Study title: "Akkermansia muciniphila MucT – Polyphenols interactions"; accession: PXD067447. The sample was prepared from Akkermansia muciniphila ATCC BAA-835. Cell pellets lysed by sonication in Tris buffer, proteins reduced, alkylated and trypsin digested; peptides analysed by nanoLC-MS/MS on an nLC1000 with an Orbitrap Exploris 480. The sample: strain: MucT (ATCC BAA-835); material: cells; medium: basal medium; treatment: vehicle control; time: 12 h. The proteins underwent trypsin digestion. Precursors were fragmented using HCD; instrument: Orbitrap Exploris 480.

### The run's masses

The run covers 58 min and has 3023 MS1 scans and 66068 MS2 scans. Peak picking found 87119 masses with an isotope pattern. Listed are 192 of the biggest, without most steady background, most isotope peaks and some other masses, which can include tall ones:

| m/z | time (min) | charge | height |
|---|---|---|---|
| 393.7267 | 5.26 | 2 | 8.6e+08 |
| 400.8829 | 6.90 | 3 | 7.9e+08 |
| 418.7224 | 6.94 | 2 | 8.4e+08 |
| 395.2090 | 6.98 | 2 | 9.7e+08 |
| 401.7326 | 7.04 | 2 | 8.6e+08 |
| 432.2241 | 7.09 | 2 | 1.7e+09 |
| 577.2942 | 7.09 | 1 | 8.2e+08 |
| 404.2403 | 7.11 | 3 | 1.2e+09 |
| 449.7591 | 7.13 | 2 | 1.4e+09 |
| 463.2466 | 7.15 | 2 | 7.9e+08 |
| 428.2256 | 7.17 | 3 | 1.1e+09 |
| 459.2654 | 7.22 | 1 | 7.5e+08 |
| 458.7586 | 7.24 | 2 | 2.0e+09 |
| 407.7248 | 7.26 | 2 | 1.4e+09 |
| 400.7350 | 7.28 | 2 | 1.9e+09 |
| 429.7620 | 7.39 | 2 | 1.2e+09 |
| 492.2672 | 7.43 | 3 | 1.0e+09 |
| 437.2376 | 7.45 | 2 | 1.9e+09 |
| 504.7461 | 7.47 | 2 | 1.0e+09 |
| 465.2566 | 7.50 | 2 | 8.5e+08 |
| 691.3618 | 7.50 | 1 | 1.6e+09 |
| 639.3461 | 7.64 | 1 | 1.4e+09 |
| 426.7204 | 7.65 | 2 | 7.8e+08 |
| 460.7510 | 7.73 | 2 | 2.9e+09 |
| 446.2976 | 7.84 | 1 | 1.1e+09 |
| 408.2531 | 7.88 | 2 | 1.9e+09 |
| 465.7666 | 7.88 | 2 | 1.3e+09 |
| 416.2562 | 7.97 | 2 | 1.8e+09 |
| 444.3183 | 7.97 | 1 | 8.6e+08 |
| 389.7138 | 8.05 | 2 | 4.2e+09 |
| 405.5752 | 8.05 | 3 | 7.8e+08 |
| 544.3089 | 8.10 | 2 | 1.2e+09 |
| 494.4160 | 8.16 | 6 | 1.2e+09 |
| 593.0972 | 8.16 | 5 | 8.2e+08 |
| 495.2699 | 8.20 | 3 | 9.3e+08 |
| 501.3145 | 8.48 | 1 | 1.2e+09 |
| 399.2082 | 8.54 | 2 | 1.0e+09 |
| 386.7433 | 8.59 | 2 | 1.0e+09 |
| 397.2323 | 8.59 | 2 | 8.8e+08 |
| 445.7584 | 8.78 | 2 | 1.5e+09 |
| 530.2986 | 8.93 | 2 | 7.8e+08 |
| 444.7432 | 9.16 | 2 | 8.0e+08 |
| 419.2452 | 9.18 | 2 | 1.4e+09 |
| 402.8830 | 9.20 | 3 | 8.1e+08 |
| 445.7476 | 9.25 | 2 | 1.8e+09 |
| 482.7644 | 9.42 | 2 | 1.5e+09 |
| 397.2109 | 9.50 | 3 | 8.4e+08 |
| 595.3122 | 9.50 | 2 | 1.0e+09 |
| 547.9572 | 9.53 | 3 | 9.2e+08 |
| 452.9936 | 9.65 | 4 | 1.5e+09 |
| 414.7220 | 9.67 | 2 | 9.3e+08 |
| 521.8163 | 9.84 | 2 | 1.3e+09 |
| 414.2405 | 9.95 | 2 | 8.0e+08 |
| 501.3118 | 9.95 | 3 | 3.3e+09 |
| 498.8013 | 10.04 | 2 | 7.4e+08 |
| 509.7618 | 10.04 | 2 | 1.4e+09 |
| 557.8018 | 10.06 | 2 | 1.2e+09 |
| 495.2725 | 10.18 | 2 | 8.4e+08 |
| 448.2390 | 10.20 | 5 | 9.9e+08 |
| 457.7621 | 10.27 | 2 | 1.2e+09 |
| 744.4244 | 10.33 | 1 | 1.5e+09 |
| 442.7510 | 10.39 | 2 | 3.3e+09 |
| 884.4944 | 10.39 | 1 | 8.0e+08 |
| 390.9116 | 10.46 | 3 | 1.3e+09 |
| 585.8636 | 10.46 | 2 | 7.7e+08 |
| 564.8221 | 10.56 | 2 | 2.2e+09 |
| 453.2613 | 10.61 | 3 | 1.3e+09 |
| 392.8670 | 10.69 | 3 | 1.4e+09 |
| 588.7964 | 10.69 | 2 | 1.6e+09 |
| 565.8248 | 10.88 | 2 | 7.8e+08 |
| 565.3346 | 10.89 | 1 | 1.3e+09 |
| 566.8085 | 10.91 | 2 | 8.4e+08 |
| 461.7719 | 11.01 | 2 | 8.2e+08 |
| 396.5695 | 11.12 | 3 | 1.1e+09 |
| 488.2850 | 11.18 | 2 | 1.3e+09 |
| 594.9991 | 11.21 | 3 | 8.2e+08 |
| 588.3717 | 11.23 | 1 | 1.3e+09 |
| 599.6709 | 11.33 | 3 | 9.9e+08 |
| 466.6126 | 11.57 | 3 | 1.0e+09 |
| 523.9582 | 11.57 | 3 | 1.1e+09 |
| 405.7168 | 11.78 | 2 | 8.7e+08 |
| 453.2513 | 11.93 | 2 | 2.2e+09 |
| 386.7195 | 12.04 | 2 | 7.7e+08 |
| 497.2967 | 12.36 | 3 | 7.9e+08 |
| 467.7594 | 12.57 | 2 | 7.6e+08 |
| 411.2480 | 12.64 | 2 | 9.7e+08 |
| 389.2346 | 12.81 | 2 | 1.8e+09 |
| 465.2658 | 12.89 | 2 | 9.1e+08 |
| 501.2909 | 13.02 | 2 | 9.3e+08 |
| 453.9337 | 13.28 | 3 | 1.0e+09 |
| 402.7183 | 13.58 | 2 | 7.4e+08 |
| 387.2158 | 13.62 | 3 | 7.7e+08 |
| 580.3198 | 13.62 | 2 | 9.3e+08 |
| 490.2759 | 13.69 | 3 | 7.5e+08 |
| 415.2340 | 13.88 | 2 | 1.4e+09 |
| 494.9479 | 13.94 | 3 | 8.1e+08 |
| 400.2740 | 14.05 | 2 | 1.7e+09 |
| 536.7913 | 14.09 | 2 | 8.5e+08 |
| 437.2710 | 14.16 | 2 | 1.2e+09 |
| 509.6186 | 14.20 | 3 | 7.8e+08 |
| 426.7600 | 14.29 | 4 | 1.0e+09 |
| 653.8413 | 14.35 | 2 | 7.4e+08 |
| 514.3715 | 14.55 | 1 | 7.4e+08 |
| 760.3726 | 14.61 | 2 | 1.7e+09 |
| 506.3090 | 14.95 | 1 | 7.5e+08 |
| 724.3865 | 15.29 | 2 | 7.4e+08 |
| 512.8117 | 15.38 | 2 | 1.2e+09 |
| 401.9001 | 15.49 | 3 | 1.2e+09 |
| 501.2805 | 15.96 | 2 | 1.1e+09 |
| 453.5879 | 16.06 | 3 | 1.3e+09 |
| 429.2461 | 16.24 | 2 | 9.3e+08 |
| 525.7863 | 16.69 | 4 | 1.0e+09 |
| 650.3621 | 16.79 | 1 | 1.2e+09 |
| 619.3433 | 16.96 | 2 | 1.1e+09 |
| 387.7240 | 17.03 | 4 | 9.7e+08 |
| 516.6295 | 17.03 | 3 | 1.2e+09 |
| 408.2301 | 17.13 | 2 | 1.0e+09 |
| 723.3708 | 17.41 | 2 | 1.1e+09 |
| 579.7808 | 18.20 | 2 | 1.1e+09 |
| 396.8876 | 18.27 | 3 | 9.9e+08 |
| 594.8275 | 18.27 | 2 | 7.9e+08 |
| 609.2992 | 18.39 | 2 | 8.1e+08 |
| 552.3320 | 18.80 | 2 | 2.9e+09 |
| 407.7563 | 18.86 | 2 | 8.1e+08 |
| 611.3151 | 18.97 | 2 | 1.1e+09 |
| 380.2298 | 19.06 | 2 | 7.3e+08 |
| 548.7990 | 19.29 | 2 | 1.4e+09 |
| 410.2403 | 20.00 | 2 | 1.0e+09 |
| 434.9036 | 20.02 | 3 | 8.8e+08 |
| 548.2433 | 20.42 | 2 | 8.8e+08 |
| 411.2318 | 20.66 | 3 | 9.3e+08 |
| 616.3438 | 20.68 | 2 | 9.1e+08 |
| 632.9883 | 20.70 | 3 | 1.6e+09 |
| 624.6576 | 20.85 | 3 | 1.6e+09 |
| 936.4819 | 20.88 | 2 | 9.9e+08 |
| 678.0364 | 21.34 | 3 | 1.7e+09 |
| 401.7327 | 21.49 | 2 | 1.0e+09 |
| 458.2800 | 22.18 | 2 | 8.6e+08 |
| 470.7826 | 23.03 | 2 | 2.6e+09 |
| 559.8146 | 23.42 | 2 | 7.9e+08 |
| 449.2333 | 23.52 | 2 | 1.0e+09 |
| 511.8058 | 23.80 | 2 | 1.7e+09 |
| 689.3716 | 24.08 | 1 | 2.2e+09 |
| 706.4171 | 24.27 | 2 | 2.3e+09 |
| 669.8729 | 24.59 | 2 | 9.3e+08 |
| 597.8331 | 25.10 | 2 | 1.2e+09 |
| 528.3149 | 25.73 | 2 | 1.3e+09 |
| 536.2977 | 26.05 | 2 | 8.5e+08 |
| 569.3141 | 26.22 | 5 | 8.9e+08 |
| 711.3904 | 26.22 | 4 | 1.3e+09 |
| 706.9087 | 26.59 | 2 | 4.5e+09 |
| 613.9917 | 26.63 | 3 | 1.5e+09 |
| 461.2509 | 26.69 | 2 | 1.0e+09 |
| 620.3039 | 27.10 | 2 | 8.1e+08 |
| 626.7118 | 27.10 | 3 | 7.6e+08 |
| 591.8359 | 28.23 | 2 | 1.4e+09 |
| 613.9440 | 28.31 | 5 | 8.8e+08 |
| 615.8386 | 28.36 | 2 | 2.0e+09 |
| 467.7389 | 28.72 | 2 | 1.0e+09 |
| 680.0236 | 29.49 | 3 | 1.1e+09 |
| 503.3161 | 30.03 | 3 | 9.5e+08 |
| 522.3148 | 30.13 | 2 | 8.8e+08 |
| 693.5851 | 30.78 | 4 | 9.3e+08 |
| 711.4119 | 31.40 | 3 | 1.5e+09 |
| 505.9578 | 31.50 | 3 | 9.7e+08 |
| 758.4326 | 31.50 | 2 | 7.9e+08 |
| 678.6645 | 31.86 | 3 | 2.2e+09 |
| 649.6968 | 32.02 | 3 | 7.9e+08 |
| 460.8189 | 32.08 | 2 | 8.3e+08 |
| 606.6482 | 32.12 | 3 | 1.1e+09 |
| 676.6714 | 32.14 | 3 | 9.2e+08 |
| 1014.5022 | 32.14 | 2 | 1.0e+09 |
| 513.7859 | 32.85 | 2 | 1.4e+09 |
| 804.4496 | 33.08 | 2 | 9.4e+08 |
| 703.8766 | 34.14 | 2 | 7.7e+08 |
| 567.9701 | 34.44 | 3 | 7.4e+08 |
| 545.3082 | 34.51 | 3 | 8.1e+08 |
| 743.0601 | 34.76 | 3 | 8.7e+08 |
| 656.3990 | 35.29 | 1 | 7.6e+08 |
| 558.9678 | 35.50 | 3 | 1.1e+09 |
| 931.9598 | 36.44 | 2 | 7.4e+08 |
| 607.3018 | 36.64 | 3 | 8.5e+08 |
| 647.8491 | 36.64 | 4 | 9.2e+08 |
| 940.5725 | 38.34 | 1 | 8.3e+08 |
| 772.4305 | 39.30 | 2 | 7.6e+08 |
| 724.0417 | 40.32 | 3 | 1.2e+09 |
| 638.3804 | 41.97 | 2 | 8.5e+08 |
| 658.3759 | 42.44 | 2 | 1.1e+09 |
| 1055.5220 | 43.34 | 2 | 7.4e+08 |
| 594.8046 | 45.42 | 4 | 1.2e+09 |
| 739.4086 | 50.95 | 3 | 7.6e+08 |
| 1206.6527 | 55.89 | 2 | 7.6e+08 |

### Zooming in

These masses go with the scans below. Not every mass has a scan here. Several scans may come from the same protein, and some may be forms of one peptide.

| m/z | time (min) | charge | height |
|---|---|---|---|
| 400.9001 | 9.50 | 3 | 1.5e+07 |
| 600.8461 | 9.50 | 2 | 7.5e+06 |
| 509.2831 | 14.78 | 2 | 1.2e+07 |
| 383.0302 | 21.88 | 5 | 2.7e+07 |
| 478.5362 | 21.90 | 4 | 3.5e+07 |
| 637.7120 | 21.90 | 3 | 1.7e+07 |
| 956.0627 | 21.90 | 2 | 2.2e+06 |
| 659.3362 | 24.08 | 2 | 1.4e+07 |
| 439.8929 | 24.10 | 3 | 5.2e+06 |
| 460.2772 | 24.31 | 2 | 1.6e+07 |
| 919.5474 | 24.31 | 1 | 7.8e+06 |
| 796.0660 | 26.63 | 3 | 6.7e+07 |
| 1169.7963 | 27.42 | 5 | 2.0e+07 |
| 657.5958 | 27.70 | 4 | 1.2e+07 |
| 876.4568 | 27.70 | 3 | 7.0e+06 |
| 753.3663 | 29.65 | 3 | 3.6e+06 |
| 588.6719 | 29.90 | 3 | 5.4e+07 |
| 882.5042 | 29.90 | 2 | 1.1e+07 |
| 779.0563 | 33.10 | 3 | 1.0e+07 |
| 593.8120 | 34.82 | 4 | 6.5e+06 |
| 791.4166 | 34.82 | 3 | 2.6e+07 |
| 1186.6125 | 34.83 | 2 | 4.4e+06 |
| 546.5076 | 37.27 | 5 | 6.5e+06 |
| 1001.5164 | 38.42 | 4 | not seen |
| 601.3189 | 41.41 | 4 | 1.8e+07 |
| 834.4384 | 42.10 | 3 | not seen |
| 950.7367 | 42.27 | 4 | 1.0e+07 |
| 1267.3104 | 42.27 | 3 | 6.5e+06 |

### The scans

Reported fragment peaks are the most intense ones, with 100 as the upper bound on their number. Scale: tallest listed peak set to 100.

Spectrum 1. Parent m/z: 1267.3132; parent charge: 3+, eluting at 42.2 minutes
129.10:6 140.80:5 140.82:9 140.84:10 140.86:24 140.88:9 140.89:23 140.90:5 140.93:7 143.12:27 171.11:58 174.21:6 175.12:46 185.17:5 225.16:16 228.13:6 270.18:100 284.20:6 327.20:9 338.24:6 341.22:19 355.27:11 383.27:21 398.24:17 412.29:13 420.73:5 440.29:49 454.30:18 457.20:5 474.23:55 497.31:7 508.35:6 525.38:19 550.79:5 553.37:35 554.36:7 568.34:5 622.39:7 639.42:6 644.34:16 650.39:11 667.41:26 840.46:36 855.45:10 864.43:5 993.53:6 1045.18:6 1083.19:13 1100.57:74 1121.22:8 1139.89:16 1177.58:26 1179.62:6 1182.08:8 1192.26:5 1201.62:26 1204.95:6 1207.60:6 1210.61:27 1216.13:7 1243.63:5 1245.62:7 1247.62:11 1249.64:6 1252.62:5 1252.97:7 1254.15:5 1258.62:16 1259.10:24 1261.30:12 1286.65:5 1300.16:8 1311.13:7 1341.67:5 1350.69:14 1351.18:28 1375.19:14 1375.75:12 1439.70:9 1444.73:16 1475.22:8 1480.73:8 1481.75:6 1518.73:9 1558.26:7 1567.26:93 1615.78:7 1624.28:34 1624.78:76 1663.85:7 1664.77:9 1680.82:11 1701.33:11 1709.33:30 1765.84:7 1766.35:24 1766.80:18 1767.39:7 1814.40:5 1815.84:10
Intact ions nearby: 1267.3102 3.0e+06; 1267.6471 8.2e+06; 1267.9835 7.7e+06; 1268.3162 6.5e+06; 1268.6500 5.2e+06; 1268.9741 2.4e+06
Best match: AVVLGLNPSAEKQMRDYLSGPEGWTPYPVGIPSDR
Est. probability: 0.99
Identified fragments: 175.12 y_1 +R; 474.23 y_4 +PSD; 644.34 y_6 +GI; 840.46 y_8 +PV; 420.73 y_8 2+; 1100.57 y_10 +PY; 550.79 y_10 2+; 1201.62 y_11 +T; 1444.73 y_13 +GW; 864.43 y_16 2+ +GPE; 1311.13 y_23 2+; 1375.19 y_24 2+ +K; 1439.70 y_25 2+ +E; 1475.22 y_26 2+ +A; 1518.73 y_27 2+ +S; 1567.26 y_28 2+ +P; 1624.28 y_29 2+ +N; 1680.82 y_30 2+ +L; 1709.33 y_31 2+ +G; 1177.58 y_32 3+ +L; 1210.61 y_33 3+ +V; 1243.63 y_34 3+ +V; 171.11 b_2 +AV; 270.18 b_3 +V; 383.27 b_4 +L; 440.29 b_5 +G; 553.37 b_6 +L; 667.41 b_7 +N; 855.45 b_16 2+; 993.53 b_18 2+ +YL; 1300.16 b_24 2+; 1350.69 b_25 2+ +T; 1480.73 b_27 2+ +PY; 1663.85 b_31 2+; 457.20 y_4-NH3; 1558.26 y_28-H2O 2+; 1615.78 y_29-NH3 2+; 650.39 b_7-NH3; 1341.67 b_25-H2O 2+; 143.12 a_2; 355.27 a_4; 412.29 a_5; 525.38 a_6; 639.42 a_7; 1261.30 precursor-H2O 3+; 228.13 internal LN; 284.20 internal LGL; 398.24 internal LGLN; 1351.18 b_25 2+ 13C; 1624.78 y_29 2+ 13C

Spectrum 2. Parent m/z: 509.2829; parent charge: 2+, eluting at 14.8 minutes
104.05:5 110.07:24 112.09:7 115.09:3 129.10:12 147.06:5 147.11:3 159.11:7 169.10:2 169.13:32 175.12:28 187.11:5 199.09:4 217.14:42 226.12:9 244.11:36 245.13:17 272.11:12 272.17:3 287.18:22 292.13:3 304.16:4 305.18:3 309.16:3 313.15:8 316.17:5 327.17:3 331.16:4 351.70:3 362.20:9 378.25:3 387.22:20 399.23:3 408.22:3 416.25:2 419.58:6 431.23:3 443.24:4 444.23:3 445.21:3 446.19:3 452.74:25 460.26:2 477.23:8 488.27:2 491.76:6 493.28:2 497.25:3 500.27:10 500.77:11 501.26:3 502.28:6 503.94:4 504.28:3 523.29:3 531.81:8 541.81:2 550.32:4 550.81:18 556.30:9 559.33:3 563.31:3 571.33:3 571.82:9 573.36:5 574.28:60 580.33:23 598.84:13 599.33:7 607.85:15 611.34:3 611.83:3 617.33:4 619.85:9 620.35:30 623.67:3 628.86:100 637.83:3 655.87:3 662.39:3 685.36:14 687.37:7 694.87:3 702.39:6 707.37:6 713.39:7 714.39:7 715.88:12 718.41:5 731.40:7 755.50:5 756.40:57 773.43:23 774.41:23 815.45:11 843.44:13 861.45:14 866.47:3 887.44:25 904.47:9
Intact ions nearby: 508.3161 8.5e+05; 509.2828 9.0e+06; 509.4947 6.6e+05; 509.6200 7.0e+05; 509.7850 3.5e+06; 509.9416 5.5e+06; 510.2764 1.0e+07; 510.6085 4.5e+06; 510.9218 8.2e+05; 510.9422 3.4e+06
Best match: LMAELRER
Est. probability: 0.90
Identified fragments: 175.12 y_1 +R; 304.16 y_2 +E; 460.26 y_3 +R; 573.36 y_4 +L; 287.18 y_4 2+; 702.39 y_5 +E; 351.70 y_5 2+; 773.43 y_6 +A; 387.22 y_6 2+; 904.47 y_7 +M; 452.74 y_7 2+; 245.13 b_2 +LM; 316.17 b_3 +A; 445.21 b_4 +E; 714.39 b_6 +LR; 843.44 b_7 +E; 443.24 y_3-NH3; 685.36 y_5-NH3; 756.40 y_6-NH3; 887.44 y_7-NH3; 444.23 y_7-NH3 2+; 217.14 a_2; 815.45 a_7; 500.27 precursor-H2O 2+; 500.77 precursor-NH3 2+; 399.23 internal ELR; 104.05 imm. M; 112.09 imm. R-NH3

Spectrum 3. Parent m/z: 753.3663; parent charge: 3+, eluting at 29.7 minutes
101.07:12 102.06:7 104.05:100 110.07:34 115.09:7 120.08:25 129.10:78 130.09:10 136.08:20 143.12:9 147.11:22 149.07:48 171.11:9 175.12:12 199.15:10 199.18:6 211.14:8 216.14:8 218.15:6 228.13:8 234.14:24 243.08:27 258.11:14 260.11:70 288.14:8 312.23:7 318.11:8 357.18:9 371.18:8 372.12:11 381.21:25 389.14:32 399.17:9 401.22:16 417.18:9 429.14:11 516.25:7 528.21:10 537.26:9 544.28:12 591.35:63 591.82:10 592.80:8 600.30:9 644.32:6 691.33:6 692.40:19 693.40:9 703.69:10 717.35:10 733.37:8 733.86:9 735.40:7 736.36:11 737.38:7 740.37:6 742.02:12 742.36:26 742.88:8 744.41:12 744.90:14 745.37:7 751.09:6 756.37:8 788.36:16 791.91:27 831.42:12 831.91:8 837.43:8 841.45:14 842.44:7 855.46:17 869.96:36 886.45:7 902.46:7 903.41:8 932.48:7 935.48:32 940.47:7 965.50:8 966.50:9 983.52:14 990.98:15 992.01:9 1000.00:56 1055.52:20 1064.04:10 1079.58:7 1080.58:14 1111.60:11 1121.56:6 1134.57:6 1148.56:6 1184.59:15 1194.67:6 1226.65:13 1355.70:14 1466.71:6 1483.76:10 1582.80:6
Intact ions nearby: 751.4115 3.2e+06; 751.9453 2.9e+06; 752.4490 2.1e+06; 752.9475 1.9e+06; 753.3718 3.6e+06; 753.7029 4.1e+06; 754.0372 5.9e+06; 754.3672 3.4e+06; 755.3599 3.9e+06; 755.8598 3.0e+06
Best match: MQEMGVVQEDKQYTPLFSK
Est. probability: 0.99
Identified fragments: 147.11 y_1 +K; 234.14 y_2 +S; 381.21 y_3 +F; 591.35 y_5 +PL; 692.40 y_6 +T; 855.46 y_7 +Y; 983.52 y_8 +Q; 1111.60 y_9 +K; 1226.65 y_10 +D; 1355.70 y_11 +E; 1483.76 y_12 +Q; 742.36 y_12 2+; 1582.80 y_13 +V; 791.91 y_13 2+; 841.45 y_14 2+ +V; 869.96 y_15 2+ +G; 935.48 y_16 2+ +M; 1000.00 y_17 2+ +E; 1064.04 y_18 2+ +Q; 260.11 b_2 +MQ; 389.14 b_3 +E; 903.41 b_8; 129.10 y_1-H2O; 130.09 y_1-NH3; 216.14 y_2-H2O; 965.50 y_8-H2O; 966.50 y_8-NH3; 1466.71 y_12-NH3; 733.37 y_12-H2O 2+; 733.86 y_12-NH3 2+; 990.98 y_17-H2O 2+; 1055.52 y_18-NH3 2+; 243.08 b_2-NH3; 372.12 b_3-NH3; 199.15 internal VV; 211.14 internal PL; 228.13 internal VQ; 258.11 internal QE; 288.14 internal MGV; 318.11 internal EMG; 357.18 internal VQE; 417.18 internal EMGV; 101.07 imm. Q; 102.06 imm. E; 104.05 imm. M; 120.08 imm. F; 136.08 imm. Y

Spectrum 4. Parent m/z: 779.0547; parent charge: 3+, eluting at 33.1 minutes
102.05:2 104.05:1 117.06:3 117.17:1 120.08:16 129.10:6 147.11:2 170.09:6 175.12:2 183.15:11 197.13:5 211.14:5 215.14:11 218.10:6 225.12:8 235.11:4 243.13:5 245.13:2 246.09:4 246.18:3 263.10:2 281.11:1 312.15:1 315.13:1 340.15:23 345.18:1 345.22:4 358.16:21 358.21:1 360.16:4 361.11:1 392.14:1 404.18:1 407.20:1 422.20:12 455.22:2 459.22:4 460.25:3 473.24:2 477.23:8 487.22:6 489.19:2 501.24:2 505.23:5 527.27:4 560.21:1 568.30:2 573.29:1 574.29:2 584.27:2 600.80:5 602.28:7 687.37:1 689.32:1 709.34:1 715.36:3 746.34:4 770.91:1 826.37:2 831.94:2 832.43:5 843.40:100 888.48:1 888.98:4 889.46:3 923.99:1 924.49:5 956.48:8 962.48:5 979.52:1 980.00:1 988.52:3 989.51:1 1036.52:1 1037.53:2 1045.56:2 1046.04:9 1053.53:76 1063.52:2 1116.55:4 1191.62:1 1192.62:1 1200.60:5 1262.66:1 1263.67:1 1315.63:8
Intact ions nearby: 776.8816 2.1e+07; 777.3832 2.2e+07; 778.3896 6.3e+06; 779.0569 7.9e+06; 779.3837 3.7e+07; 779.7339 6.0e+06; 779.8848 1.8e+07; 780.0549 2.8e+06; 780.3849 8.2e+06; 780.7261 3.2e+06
Best match: KMPEWVAETARLDSFDK[Acetyl]NR
Est. probability: 0.50
Identified fragments: 175.12 y_1 +R; 574.29 y_4 +DK[Acetyl]N; 1036.52 y_8; 1192.62 y_9 +R; 1263.67 y_10 +A; 832.43 y_14 2+; 235.11 b_4-NH3 2+; 477.23 b_8-H2O 2+; 102.05 imm. E; 104.05 imm. M; 120.08 imm. F

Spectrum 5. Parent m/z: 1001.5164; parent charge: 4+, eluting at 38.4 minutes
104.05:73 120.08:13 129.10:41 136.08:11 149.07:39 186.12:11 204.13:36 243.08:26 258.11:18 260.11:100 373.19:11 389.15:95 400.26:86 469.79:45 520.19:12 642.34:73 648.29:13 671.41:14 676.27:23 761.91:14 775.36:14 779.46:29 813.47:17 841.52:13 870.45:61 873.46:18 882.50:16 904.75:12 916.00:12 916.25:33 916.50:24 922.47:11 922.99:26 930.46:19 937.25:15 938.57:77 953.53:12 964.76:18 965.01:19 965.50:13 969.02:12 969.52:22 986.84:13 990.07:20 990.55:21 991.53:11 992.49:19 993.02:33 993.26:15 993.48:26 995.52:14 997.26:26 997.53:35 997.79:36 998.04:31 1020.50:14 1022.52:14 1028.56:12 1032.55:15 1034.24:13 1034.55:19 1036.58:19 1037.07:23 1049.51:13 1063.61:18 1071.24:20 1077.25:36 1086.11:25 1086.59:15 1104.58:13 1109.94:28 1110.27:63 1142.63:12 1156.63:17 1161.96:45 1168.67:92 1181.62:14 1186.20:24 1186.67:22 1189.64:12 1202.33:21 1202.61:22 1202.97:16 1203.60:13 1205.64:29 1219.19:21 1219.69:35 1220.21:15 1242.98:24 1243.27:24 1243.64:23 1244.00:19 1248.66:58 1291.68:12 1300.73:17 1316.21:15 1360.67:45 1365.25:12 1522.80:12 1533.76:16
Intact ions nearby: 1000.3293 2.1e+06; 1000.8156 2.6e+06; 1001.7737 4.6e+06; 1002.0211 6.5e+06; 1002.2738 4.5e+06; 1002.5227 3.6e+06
Best match: MQEMGVVQEDKQYTPLFSKLKWFNHPGLTGLPVGK
Est. probability: 0.90
Identified fragments: 204.13 y_2 +GK; 400.26 y_4 +PV; 671.41 y_7 +TGL; 841.52 y_9 +GL; 938.57 y_10 +P; 469.79 y_10 2+; 1522.80 y_14; 761.91 y_14 2+; 882.50 y_16 2+ +LK; 990.07 y_18 2+ +SK; 1063.61 y_19 2+ +F; 1168.67 y_21 2+ +PL; 779.46 y_21 3+; 1219.19 y_22 2+ +T; 1300.73 y_23 2+ +Y; 1034.24 y_27 3+; 1109.94 y_29 3+ +VQ; 1161.96 y_31 3+ +GV; 1205.64 y_32 3+ +M; 1248.66 y_33 3+ +E; 260.11 b_2 +MQ; 389.15 b_3 +E; 520.19 b_4 +M; 676.27 b_6 +GV; 775.36 b_7 +V; 1022.52 b_25 3+; 129.10 y_1-H2O; 186.12 y_2-H2O; 243.08 b_2-NH3; 648.29 a_6; 997.26 precursor-NH3 4+; 258.11 internal QE; 104.05 imm. M; 120.08 imm. F; 136.08 imm. Y; 1110.27 y_29 3+ 13C; 1219.69 y_22 2+ 13C

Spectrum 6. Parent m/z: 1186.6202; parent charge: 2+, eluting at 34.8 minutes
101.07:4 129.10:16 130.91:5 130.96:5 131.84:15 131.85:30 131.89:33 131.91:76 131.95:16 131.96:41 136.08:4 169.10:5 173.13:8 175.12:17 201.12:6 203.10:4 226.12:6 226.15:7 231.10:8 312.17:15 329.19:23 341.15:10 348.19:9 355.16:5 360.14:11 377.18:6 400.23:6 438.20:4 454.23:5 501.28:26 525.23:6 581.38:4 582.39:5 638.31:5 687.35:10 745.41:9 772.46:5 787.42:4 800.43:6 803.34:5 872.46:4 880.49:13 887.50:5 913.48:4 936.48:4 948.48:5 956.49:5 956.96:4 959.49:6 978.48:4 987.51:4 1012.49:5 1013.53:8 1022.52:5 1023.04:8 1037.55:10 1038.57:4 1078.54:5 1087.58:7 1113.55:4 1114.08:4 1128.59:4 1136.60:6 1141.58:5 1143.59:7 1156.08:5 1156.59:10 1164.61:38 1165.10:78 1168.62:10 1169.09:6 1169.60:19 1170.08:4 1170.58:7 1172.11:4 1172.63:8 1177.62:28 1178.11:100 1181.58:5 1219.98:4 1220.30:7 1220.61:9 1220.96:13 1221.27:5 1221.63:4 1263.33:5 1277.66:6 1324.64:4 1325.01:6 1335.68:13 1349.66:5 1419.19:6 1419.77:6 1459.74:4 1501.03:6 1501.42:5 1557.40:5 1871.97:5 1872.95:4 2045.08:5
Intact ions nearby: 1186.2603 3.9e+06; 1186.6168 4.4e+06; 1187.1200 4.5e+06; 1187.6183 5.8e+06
Best match: TVFISFWRGHNNILGETAPGR
Est. probability: 0.99
Identified fragments: 175.12 y_1 +R; 329.19 y_3 +PG; 400.23 y_4 +A; 501.28 y_5 +T; 687.35 y_7 +GE; 800.43 y_8 +L; 1141.58 y_11 +NNI; 1335.68 y_13 +GH; 956.49 y_17 2+; 201.12 b_2 +TV; 348.19 b_3 +F; 1037.55 b_8; 1459.74 b_12; 1871.97 b_16; 936.48 b_16 2+; 1022.52 b_18 2+ +TA; 312.17 y_3-NH3; 978.48 b_17-NH3 2+; 1013.53 b_18-H2O 2+; 173.13 a_2; 1177.62 precursor-H2O 2+; 1178.11 precursor-NH3 2+; 226.12 internal APG

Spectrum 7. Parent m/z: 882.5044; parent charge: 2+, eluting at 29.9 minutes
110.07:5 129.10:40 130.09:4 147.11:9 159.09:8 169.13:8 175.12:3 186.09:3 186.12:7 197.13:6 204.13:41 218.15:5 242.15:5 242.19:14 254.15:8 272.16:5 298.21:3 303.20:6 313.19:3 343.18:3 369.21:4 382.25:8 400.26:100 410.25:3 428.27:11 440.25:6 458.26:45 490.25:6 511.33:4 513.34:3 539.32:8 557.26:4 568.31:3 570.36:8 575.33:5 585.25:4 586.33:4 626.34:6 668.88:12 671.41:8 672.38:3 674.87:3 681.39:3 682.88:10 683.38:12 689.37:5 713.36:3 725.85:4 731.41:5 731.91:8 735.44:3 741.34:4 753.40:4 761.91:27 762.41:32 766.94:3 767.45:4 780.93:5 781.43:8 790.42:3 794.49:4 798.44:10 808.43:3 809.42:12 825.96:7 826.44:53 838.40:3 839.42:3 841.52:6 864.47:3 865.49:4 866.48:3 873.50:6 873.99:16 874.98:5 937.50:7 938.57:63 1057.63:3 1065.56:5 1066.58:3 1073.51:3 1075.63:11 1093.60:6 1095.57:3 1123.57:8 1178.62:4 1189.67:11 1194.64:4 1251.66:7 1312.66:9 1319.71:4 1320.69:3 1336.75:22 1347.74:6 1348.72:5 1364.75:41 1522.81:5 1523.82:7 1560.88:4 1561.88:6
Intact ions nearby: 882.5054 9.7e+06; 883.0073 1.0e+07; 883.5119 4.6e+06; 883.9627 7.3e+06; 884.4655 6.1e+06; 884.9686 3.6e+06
Compared with scan 5, the neutral mass is about 2239.04 Da lighter. Shared peaks include scan 5's y_2, y_4, y_7, y_9, y_10, y_14 and y_14 2+.
Best match: LKWFNHPGLTGLPVGK
Est. probability: 0.99
Identified fragments: 147.11 y_1 +K; 204.13 y_2 +G; 303.20 y_3 +V; 400.26 y_4 +P; 513.34 y_5 +L; 570.36 y_6 +G; 671.41 y_7 +T; 841.52 y_9 +GL; 938.57 y_10 +P; 1075.63 y_11 +H; 1189.67 y_12 +N; 1336.75 y_13 +F; 668.88 y_13 2+; 1522.81 y_14 +W; 761.91 y_14 2+; 825.96 y_15 2+ +K; 242.19 b_2 +LK; 428.27 b_3 +W; 575.33 b_4 +F; 689.37 b_5 +N; 826.44 b_6 +H; 1093.60 b_9 +PGL; 1194.64 b_10 +T; 1251.66 b_11 +G; 626.34 b_11 2+; 1364.75 b_12 +L; 682.88 b_12 2+; 731.41 b_13 2+ +P; 1560.88 b_14 +V; 780.93 b_14 2+; 129.10 y_1-H2O; 130.09 y_1-NH3; 186.12 y_2-H2O; 382.25 y_4-H2O; 1057.63 y_11-H2O; 586.33 y_12-H2O 2+; 1319.71 y_13-NH3; 753.40 y_14-NH3 2+; 808.43 b_6-H2O; 809.42 b_6-NH3; 798.44 a_6; 873.50 precursor-H2O 2+; 873.99 precursor-NH3 2+; 169.13 internal PV-CO; 197.13 internal PV; 254.15 internal PVG; 272.16 internal GLT; 369.21 internal PGLT; 539.32 internal PGLTGL; 110.07 imm. H; 159.09 imm. W; 683.38 b_12 2+ 13C; 731.91 b_13 2+ 13C; 762.41 y_14 2+ 13C; 781.43 b_14 2+ 13C; 1523.82 y_14 13C; 1561.88 b_14 13C

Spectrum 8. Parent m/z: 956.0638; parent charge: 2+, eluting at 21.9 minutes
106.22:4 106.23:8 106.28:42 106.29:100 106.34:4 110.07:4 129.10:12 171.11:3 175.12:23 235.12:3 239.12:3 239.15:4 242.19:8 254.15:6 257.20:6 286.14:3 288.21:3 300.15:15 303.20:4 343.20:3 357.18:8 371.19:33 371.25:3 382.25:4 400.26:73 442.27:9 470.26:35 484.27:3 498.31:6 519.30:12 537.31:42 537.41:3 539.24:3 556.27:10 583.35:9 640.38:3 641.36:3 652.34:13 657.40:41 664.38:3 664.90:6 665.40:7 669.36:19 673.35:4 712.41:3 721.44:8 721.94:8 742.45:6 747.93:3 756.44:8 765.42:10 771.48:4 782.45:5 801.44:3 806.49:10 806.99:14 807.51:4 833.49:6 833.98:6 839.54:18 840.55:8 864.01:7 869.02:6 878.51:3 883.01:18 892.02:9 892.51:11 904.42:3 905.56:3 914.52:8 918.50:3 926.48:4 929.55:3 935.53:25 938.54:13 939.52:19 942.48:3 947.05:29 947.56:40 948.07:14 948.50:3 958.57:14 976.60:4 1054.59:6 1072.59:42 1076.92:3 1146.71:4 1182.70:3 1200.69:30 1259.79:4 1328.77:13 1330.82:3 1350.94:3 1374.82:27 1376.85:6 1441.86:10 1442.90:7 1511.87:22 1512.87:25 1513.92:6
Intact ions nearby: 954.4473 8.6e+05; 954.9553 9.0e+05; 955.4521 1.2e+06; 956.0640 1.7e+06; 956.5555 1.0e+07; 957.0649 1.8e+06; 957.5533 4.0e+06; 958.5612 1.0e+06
Best match: ALDAVLKKHGLLDHPGVK
Est. probability: 0.99
Identified fragments: 303.20 y_3 +GVK; 400.26 y_4 +P; 537.31 y_5 +H; 652.34 y_6 +D; 765.42 y_7 +L; 878.51 y_8 +L; 935.53 y_9 +G; 1072.59 y_10 +H; 1200.69 y_11 +K; 1328.77 y_12 +K; 664.90 y_12 2+; 1441.86 y_13 +L; 721.44 y_13 2+; 806.49 y_15 2+ +AV; 864.01 y_16 2+ +D; 300.15 b_3 +ALD; 371.19 b_4 +A; 470.26 b_5 +V; 583.35 b_6 +L; 839.54 b_8 +KK; 976.60 b_9 +H; 1146.71 b_11 +GL; 1259.79 b_12 +L; 1374.82 b_13 +D; 1511.87 b_14 +H; 756.44 b_14 2+; 833.49 b_16 2+ +PG; 883.01 b_17 2+ +V; 129.10 y_1-H2O; 382.25 y_4-H2O; 918.50 y_9-NH3; 1054.59 y_10-H2O; 958.57 b_9-H2O; 747.93 b_14-NH3 2+; 343.20 a_4; 947.05 precursor-H2O 2+; 947.56 precursor-NH3 2+; 171.11 internal AV; 235.12 internal HP; 242.19 internal LK; 254.15 internal PGV; 257.20 internal KK; 286.14 internal DAV; 110.07 imm. H; 665.40 y_12 2+ 13C; 721.94 y_13 2+ 13C; 806.99 y_15 2+ 13C; 1512.87 b_14 13C

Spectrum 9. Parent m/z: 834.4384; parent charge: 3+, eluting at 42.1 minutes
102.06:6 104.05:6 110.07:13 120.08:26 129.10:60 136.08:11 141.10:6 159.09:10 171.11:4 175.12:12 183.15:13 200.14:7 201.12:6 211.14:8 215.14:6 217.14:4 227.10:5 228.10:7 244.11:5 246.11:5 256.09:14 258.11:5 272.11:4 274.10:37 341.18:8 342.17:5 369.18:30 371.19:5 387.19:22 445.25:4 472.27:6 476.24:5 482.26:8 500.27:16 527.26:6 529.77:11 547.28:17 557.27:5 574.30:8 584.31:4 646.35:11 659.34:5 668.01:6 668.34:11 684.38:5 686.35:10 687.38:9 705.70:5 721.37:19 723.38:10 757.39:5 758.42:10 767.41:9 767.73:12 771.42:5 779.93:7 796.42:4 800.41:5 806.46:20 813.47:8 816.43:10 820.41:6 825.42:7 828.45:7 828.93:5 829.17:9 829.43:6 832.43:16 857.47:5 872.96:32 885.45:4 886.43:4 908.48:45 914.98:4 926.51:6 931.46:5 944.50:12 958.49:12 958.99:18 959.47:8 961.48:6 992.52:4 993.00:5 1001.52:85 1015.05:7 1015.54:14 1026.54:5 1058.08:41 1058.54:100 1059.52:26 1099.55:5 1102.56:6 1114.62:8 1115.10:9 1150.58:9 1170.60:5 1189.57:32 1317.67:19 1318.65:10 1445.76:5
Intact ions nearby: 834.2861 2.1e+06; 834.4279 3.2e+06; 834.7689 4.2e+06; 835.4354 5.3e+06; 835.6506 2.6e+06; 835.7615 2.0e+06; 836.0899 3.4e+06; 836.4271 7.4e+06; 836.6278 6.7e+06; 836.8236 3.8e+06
Best match: DGTLLWAGEIKKMPEWVAETAR
Est. probability: 0.99
Identified fragments: 175.12 y_1 +R; 476.24 y_4 +ETA; 547.28 y_5 +A; 646.35 y_6 +V; 832.43 y_7 +W; 961.48 y_8 +E; 1058.54 y_9 +P; 529.77 y_9 2+; 1189.57 y_10 +M; 1317.67 y_11 +K; 659.34 y_11 2+; 1445.76 y_12 +K; 723.38 y_12 2+; 779.93 y_13 2+ +I; 872.96 y_15 2+ +GE; 908.48 y_16 2+ +A; 1001.52 y_17 2+ +W; 1114.62 y_19 2+ +LL; 274.10 b_3 +DGT; 387.19 b_4 +L; 500.27 b_5 +L; 686.35 b_6 +W; 757.39 b_7 +A; 771.42 y_13-NH3 2+; 992.52 y_17-H2O 2+; 993.00 y_17-NH3 2+; 256.09 b_3-H2O; 369.18 b_4-H2O; 482.26 b_5-H2O; 668.34 b_6-H2O; 584.31 b_11-NH3 2+; 246.11 a_3; 171.11 internal VA; 215.14 internal TL; 227.10 internal PE; 258.11 internal AGE; 371.19 internal AGEI; 102.06 imm. E; 104.05 imm. M; 159.09 imm. W

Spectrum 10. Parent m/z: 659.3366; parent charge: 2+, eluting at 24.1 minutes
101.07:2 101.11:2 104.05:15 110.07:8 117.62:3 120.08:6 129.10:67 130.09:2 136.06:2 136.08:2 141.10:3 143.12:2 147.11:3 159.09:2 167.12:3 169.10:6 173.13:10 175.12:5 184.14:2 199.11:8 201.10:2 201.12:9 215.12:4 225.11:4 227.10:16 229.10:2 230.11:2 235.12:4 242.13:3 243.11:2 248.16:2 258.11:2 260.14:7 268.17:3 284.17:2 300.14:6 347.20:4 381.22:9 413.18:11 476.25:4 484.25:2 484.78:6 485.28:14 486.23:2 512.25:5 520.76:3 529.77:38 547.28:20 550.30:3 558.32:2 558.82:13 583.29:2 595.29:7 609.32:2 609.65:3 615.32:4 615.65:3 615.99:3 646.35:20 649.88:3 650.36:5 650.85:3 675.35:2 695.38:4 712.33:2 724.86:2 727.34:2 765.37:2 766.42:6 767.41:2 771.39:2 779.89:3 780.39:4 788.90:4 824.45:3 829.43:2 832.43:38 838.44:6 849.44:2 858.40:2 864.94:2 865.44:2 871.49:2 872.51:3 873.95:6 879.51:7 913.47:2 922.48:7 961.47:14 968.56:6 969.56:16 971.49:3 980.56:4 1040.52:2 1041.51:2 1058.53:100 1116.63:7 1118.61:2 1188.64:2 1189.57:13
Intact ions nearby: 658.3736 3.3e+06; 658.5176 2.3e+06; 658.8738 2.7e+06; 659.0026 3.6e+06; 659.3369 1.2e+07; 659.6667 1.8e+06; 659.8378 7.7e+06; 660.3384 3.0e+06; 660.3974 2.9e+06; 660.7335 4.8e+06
Relative to scan 9, the neutral mass is about 1183.63 Da lighter. Recurring here: scan 9's y_4, y_5, y_6, y_7, y_8, y_9, y_9 2+ and y_10.
Best match: KMPEWVAETAR
Est. probability: 0.99
Identified fragments: 175.12 y_1 +R; 347.20 y_3 +TA; 476.25 y_4 +E; 547.28 y_5 +A; 646.35 y_6 +V; 832.43 y_7 +W; 961.47 y_8 +E; 1058.53 y_9 +P; 529.77 y_9 2+; 1189.57 y_10 +M; 595.29 y_10 2+; 260.14 b_2 +KM; 771.39 b_6; 1040.52 y_9-H2O; 1041.51 y_9-NH3; 520.76 y_9-H2O 2+; 242.13 b_2-H2O; 101.11 a_1; 199.11 internal PE-CO; 201.10 internal MP-CO; 227.10 internal PE; 229.10 internal MP; 413.18 internal PEW; 486.23 internal EWVA; 512.25 internal PEWV; 583.29 internal PEWVA; 712.33 internal PEWVAE; 104.05 imm. M; 159.09 imm. W

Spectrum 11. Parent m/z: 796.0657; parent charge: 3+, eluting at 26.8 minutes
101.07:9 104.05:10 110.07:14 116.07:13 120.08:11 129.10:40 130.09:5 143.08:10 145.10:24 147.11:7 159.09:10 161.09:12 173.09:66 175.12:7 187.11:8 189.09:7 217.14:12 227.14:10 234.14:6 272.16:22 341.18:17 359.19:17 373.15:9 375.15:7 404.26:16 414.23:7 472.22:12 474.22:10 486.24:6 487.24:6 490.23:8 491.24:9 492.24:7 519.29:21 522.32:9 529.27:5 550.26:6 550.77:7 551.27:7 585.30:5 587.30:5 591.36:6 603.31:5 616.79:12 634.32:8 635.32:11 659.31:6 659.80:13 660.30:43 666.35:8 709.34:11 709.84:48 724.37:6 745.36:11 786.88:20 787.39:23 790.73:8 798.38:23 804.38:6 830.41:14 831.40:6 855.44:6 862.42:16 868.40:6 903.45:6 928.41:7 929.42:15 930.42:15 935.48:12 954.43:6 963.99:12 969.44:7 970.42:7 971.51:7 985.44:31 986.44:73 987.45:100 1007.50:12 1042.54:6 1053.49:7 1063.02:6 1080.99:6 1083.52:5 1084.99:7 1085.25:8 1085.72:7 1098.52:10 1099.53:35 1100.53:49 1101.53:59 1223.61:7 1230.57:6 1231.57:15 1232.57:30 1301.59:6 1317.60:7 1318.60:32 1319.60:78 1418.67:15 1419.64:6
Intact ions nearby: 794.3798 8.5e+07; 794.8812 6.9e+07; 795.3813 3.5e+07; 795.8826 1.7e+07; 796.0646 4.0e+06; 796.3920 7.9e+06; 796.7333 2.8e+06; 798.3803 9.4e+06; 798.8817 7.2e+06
Best match: MIQSGPLPDEADEPHLDRLPR
Est. probability: 0.80
Identified fragments: 175.12 y_1 +R; 724.37 y_12 2+; 830.41 y_14 2+ +PD; 935.48 y_16 2+ +PL; 963.99 y_17 2+ +G; 1007.50 y_18 2+ +S; 1063.02 y_19-NH3 2+; 217.14 a_2; 101.07 imm. Q; 104.05 imm. M; 110.07 imm. H

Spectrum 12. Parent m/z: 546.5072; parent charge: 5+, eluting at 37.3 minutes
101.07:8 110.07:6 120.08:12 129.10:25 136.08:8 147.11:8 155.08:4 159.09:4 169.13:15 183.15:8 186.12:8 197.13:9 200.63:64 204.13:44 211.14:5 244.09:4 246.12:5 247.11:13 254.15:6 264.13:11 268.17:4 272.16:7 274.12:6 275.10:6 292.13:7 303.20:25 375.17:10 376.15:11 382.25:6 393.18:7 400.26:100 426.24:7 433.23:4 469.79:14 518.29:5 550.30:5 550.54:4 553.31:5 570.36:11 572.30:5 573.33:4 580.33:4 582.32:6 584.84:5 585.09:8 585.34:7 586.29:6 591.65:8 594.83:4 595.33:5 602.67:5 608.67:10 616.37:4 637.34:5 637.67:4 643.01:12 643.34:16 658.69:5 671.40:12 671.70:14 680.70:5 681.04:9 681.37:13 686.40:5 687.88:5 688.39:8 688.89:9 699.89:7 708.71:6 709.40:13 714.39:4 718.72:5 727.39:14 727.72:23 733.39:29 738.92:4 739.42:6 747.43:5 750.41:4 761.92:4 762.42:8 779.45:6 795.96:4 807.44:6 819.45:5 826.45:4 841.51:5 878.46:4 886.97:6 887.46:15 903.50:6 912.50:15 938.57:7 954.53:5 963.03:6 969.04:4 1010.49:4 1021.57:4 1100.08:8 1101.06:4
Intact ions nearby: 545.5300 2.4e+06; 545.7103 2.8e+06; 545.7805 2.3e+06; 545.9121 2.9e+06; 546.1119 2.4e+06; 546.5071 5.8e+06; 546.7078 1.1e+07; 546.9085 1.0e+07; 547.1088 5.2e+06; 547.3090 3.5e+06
Against scan 7, the neutral mass is about 964.51 Da heavier. Shared peaks include scan 7's y_2, y_3, y_4, y_6, y_7, y_9, y_10 and y_14 2+.
Best match: QYTPLFSKLKWFNHPGLTGLPVGK
Est. probability: 0.99
Identified fragments: 147.11 y_1 +K; 204.13 y_2 +G; 303.20 y_3 +V; 400.26 y_4 +P; 200.63 y_4 2+; 570.36 y_6 +GL; 671.40 y_7 +T; 841.51 y_9 +GL; 938.57 y_10 +P; 469.79 y_10 2+; 595.33 y_12 2+ +NH; 761.92 y_14 2+ +WF; 709.40 y_19 3+; 779.45 y_21 3+ +PL; 292.13 b_2 +QY; 393.18 b_3 +T; 129.10 y_1-H2O; 186.12 y_2-H2O; 382.25 y_4-H2O; 274.12 b_2-H2O; 275.10 b_2-NH3; 375.17 b_3-H2O; 376.15 b_3-NH3; 586.29 b_5-NH3; 594.83 b_10-H2O 2+; 687.88 b_11-H2O 2+; 886.97 b_14-H2O 2+; 887.46 b_14-NH3 2+; 1100.08 b_19-NH3 2+; 101.07 a_1; 264.13 a_2; 155.08 internal PG; 169.13 internal PV-CO; 183.15 internal PL-CO; 197.13 internal PV; 211.14 internal PL; 254.15 internal PVG; 268.17 internal PGL; 272.16 internal GLT; 426.24 internal PGLTG; 110.07 imm. H; 120.08 imm. F; 136.08 imm. Y; 159.09 imm. W; 688.39 b_11-H2O 2+ 13C; 688.89 b_11-H2O 2+ 13C2

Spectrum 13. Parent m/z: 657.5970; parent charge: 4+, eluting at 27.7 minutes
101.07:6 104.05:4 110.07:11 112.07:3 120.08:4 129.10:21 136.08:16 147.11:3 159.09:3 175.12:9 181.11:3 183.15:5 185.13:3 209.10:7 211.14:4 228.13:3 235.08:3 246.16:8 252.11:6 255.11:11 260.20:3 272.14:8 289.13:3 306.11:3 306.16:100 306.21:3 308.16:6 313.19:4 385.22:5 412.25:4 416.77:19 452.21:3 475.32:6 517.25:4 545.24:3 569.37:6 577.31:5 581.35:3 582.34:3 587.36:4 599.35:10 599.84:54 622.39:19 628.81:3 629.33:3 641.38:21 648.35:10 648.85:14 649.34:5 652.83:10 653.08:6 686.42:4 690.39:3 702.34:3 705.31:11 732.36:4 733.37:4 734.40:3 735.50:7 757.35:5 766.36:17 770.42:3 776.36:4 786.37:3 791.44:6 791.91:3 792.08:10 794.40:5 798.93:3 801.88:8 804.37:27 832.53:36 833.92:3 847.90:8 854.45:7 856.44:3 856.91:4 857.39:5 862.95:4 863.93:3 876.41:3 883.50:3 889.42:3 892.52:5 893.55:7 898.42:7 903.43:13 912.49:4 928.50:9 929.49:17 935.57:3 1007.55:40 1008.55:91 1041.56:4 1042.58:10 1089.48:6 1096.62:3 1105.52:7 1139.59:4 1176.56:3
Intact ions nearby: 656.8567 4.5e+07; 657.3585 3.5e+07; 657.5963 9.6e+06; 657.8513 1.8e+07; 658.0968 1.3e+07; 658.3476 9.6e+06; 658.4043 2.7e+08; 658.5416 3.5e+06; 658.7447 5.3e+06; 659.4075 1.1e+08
Best match: KMQEMGVVQEDKQYTPLFSKLK
Est. probability: 0.99
Identified fragments: 147.11 y_1 +K; 260.20 y_2 +L; 475.32 y_4 +SK; 622.39 y_5 +F; 832.53 y_7 +PL; 416.77 y_7 2+; 734.40 y_12 2+; 798.93 y_13 2+ +E; 862.95 y_14 2+ +Q; 912.49 y_15 2+ +V; 517.25 b_4; 705.31 b_6 +MG; 804.37 b_7 +V; 903.43 b_8 +V; 702.34 b_12 2+; 766.36 b_13 2+ +Q; 847.90 b_14 2+ +Y; 898.42 b_15 2+ +T; 129.10 y_1-H2O; 854.45 y_14-NH3 2+; 786.37 b_7-H2O; 757.35 b_13-H2O 2+; 889.42 b_15-H2O 2+; 686.42 internal PLFSKL; 101.07 imm. Q; 104.05 imm. M; 120.08 imm. F; 136.08 imm. Y

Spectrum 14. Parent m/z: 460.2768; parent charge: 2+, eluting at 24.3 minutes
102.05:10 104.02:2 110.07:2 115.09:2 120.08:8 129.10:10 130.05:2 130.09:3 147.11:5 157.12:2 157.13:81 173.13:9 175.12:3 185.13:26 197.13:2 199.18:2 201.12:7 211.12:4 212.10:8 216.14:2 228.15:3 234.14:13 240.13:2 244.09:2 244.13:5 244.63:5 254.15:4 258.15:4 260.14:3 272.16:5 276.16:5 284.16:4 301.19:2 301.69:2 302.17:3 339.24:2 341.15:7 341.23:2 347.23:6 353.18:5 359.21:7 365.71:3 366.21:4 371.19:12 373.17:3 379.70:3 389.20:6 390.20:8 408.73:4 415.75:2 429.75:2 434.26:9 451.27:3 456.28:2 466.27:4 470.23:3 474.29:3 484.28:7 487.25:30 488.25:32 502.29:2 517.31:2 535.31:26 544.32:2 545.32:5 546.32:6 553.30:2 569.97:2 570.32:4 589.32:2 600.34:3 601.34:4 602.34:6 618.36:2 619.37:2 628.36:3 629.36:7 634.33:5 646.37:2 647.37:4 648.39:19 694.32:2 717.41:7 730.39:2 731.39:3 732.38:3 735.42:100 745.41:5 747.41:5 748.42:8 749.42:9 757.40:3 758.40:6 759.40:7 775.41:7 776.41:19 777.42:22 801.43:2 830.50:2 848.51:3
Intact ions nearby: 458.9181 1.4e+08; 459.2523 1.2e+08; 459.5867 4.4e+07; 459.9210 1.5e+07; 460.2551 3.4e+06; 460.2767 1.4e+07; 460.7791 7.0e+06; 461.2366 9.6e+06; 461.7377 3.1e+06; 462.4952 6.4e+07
Best match: ALSLTSISK
Est. probability: 0.99
Identified fragments: 147.11 y_1 +K; 234.14 y_2 +S; 347.23 y_3 +I; 434.26 y_4 +S; 535.31 y_5 +T; 648.39 y_6 +L; 735.42 y_7 +S; 848.51 y_8 +L; 185.13 b_2 +AL; 272.16 b_3 +S; 129.10 y_1-H2O; 130.09 y_1-NH3; 216.14 y_2-H2O; 717.41 y_7-H2O; 359.21 y_7-H2O 2+; 830.50 y_8-H2O; 415.75 y_8-H2O 2+; 254.15 b_3-H2O; 157.13 a_2; 451.27 precursor-H2O 2+; 173.13 internal LS-CO; 201.12 internal LS; 284.16 internal SLT-H2O; 302.17 internal SLT; 389.20 internal SLTS
Likely interfering peptide: ARLFGTEIPNEK, 3+, precursor 458.92. Ions: 228.15 b_2; 276.16 y_2; 341.23 b_3; 390.20 y_3; 487.25 y_4; 545.32 b_5; 600.34 y_5; 775.41 b_7

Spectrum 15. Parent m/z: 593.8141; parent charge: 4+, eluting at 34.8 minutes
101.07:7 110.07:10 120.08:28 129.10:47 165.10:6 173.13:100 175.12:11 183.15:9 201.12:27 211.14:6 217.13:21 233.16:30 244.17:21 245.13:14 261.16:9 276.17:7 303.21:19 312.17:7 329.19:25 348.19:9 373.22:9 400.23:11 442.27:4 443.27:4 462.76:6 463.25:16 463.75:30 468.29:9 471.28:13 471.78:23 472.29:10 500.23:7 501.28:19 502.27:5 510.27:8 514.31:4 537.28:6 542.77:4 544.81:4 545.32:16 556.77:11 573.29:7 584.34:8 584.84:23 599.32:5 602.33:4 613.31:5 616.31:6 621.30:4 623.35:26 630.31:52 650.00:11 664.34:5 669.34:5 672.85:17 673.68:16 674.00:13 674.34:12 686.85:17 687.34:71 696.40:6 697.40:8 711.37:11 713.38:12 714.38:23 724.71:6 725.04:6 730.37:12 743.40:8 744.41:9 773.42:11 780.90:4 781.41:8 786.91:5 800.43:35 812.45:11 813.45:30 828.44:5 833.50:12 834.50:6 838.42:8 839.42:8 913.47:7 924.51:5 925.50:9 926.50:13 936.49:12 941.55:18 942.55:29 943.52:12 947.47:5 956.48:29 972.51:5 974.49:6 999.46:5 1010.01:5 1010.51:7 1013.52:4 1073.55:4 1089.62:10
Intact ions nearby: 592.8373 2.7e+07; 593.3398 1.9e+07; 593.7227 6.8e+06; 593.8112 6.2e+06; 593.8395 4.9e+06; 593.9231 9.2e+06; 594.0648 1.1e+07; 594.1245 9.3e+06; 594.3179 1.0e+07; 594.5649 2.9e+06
The same neutral mass as scan 6, in a different charge state and at about the same time. Recurring here: scan 6's b_16 2+, y_1, y_3, y_4, y_5, y_7, y_8 and y_17 2+.
Best match: TVFISFWRGHNNILGETAPGR
Est. probability: 0.99
Identified fragments: 175.12 y_1 +R; 329.19 y_3 +PG; 165.10 y_3 2+; 400.23 y_4 +A; 501.28 y_5 +T; 687.34 y_7 +GE; 800.43 y_8 +L; 839.42 y_15 2+; 956.48 y_17 2+ +SF; 724.71 y_19 3+ +FI; 201.12 b_2 +TV; 348.19 b_3 +F; 730.37 b_12 2+; 786.91 b_13 2+ +I; 936.49 b_16 2+ +LGE; 312.17 y_3-NH3; 669.34 y_7-H2O; 947.47 y_17-H2O 2+; 443.27 b_4-H2O; 510.27 b_8-H2O 2+; 664.34 b_11-H2O 2+; 1013.52 b_18-H2O 2+; 173.13 a_2; 110.07 imm. H; 120.08 imm. F

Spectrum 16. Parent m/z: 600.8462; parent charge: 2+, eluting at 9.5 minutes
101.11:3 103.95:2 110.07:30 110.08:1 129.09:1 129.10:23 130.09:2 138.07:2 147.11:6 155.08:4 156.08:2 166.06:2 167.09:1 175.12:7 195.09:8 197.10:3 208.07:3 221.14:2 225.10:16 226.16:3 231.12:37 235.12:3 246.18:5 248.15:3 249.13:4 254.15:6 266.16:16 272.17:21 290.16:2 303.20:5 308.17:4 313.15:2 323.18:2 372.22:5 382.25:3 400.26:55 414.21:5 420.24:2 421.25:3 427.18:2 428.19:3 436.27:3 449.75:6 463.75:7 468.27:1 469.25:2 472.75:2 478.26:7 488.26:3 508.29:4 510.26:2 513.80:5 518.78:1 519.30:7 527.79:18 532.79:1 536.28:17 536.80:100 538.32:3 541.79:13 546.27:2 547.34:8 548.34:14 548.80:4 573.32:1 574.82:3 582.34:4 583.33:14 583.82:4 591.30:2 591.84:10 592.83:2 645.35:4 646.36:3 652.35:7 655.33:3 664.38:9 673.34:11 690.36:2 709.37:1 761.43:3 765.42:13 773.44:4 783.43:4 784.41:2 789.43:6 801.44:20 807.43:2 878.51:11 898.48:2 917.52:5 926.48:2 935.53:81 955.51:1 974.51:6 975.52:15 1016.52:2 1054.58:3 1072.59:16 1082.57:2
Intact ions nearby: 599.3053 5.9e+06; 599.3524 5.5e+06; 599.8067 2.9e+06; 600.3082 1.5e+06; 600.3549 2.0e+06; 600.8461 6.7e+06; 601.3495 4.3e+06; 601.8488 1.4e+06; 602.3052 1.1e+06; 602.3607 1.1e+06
Compared with scan 8, this peptide measures about 710.44 Da lighter. Recurring here: scan 8's y_3, y_4, y_7, y_8, y_9 and y_10. Moved by the same mass, divided by the ion's charge: that scan's b_9 to 266.16 (b_2 here), b_11 to 436.27 (b_4 here), b_13 to 664.38 (b_6 here), b_14 to 801.44 (b_7 here), b_17 2+ to 527.79 (b_10 2+ here).
Best match: KHGLLDHPGVK
Est. probability: 0.99
Identified fragments: 147.11 y_1 +K; 246.18 y_2 +V; 303.20 y_3 +G; 400.26 y_4 +P; 765.42 y_7 +LDH; 878.51 y_8 +L; 935.53 y_9 +G; 468.27 y_9 2+; 1072.59 y_10 +H; 536.80 y_10 2+; 266.16 b_2 +KH; 323.18 b_3 +G; 436.27 b_4 +L; 664.38 b_6 +LD; 801.44 b_7 +H; 449.75 b_8 2+ +P; 955.51 b_9 +G; 478.26 b_9 2+; 1054.58 b_10 +V; 527.79 b_10 2+; 129.10 y_1-H2O; 130.09 y_1-NH3; 382.25 y_4-H2O; 917.52 y_9-H2O; 248.15 b_2-H2O; 249.13 b_2-NH3; 646.36 b_6-H2O; 783.43 b_7-H2O; 784.41 b_7-NH3; 469.25 b_9-H2O 2+; 518.78 b_10-H2O 2+; 101.11 a_1; 773.44 a_7; 591.84 precursor-H2O 2+; 155.08 internal PG; 167.09 internal HG-CO; 195.09 internal HG; 235.12 internal HP; 254.15 internal PGV; 308.17 internal HGL; 421.25 internal HGLL; 110.07 imm. H

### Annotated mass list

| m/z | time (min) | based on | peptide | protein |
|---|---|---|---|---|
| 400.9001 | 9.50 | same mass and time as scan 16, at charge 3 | KHGLLDHPGVK | Redoxin domain protein (B2UMF4) |
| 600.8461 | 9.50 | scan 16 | KHGLLDHPGVK | Redoxin domain protein (B2UMF4) |
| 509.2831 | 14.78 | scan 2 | LMAELRER | Redoxin domain protein (B2UMF4) |
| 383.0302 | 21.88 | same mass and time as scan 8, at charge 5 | ALDAVLKKHGLLDHPGVK | Redoxin domain protein (B2UMF4) |
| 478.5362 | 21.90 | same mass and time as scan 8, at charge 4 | ALDAVLKKHGLLDHPGVK | Redoxin domain protein (B2UMF4) |
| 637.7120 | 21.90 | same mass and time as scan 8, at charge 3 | ALDAVLKKHGLLDHPGVK | Redoxin domain protein (B2UMF4) |
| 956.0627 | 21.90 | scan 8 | ALDAVLKKHGLLDHPGVK | Redoxin domain protein (B2UMF4) |
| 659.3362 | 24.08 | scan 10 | KMPEWVAETAR | Redoxin domain protein (B2UMF4) |
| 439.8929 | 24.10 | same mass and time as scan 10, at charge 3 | KMPEWVAETAR | Redoxin domain protein (B2UMF4) |
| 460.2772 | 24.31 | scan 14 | ALSLTSISK | Redoxin domain protein (B2UMF4) |
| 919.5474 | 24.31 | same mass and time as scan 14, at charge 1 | ALSLTSISK | Redoxin domain protein (B2UMF4) |
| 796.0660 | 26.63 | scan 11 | MIQSGPLPDEADEPHLDRLPR (uncertain) | AMP nucleosidase (A0AAX0WN74), if the peptide is right |
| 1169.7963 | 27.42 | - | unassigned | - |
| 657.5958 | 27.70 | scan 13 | KMQEMGVVQEDKQYTPLFSKLK | Redoxin domain protein (B2UMF4) |
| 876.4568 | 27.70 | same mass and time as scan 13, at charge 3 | KMQEMGVVQEDKQYTPLFSKLK | Redoxin domain protein (B2UMF4) |
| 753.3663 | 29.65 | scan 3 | MQEMGVVQEDKQYTPLFSK | Redoxin domain protein (B2UMF4) |
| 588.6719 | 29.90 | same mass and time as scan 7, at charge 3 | LKWFNHPGLTGLPVGK | Redoxin domain protein (B2UMF4) |
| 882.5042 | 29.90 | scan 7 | LKWFNHPGLTGLPVGK | Redoxin domain protein (B2UMF4) |
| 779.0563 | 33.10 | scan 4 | KMPEWVAETARLDSFDK[Acetyl]NR (only a guess) | Redoxin domain protein (B2UMF4), if the peptide is right |
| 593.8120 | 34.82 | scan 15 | TVFISFWRGHNNILGETAPGR | Redoxin domain protein (B2UMF4) |
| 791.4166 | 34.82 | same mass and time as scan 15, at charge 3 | TVFISFWRGHNNILGETAPGR | Redoxin domain protein (B2UMF4) |
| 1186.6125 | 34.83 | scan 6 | TVFISFWRGHNNILGETAPGR | Redoxin domain protein (B2UMF4) |
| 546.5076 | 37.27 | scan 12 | QYTPLFSKLKWFNHPGLTGLPVGK | Redoxin domain protein (B2UMF4) |
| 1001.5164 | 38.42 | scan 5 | MQEMGVVQEDKQYTPLFSKLKWFNHPGLTGLPVGK | Redoxin domain protein (B2UMF4) |
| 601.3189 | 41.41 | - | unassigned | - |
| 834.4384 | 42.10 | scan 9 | DGTLLWAGEIKKMPEWVAETAR | Redoxin domain protein (B2UMF4) |
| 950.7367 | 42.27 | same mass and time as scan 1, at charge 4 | AVVLGLNPSAEKQMRDYLSGPEGWTPYPVGIPSDR | Redoxin domain protein (B2UMF4) |
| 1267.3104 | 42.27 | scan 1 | AVVLGLNPSAEKQMRDYLSGPEGWTPYPVGIPSDR | Redoxin domain protein (B2UMF4) |

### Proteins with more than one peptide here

- Scans 1, 2, 3, 5, 6, 7, 8, 9, 10, 12, 13, 14, 15 and 16: 13 peptides of Redoxin domain protein (Amuc_0260, B2UMF4). These scans cover residues 329-336, 350-358, 391-500 and 522-543 of its 730 residues. Scan 4 may belong here too.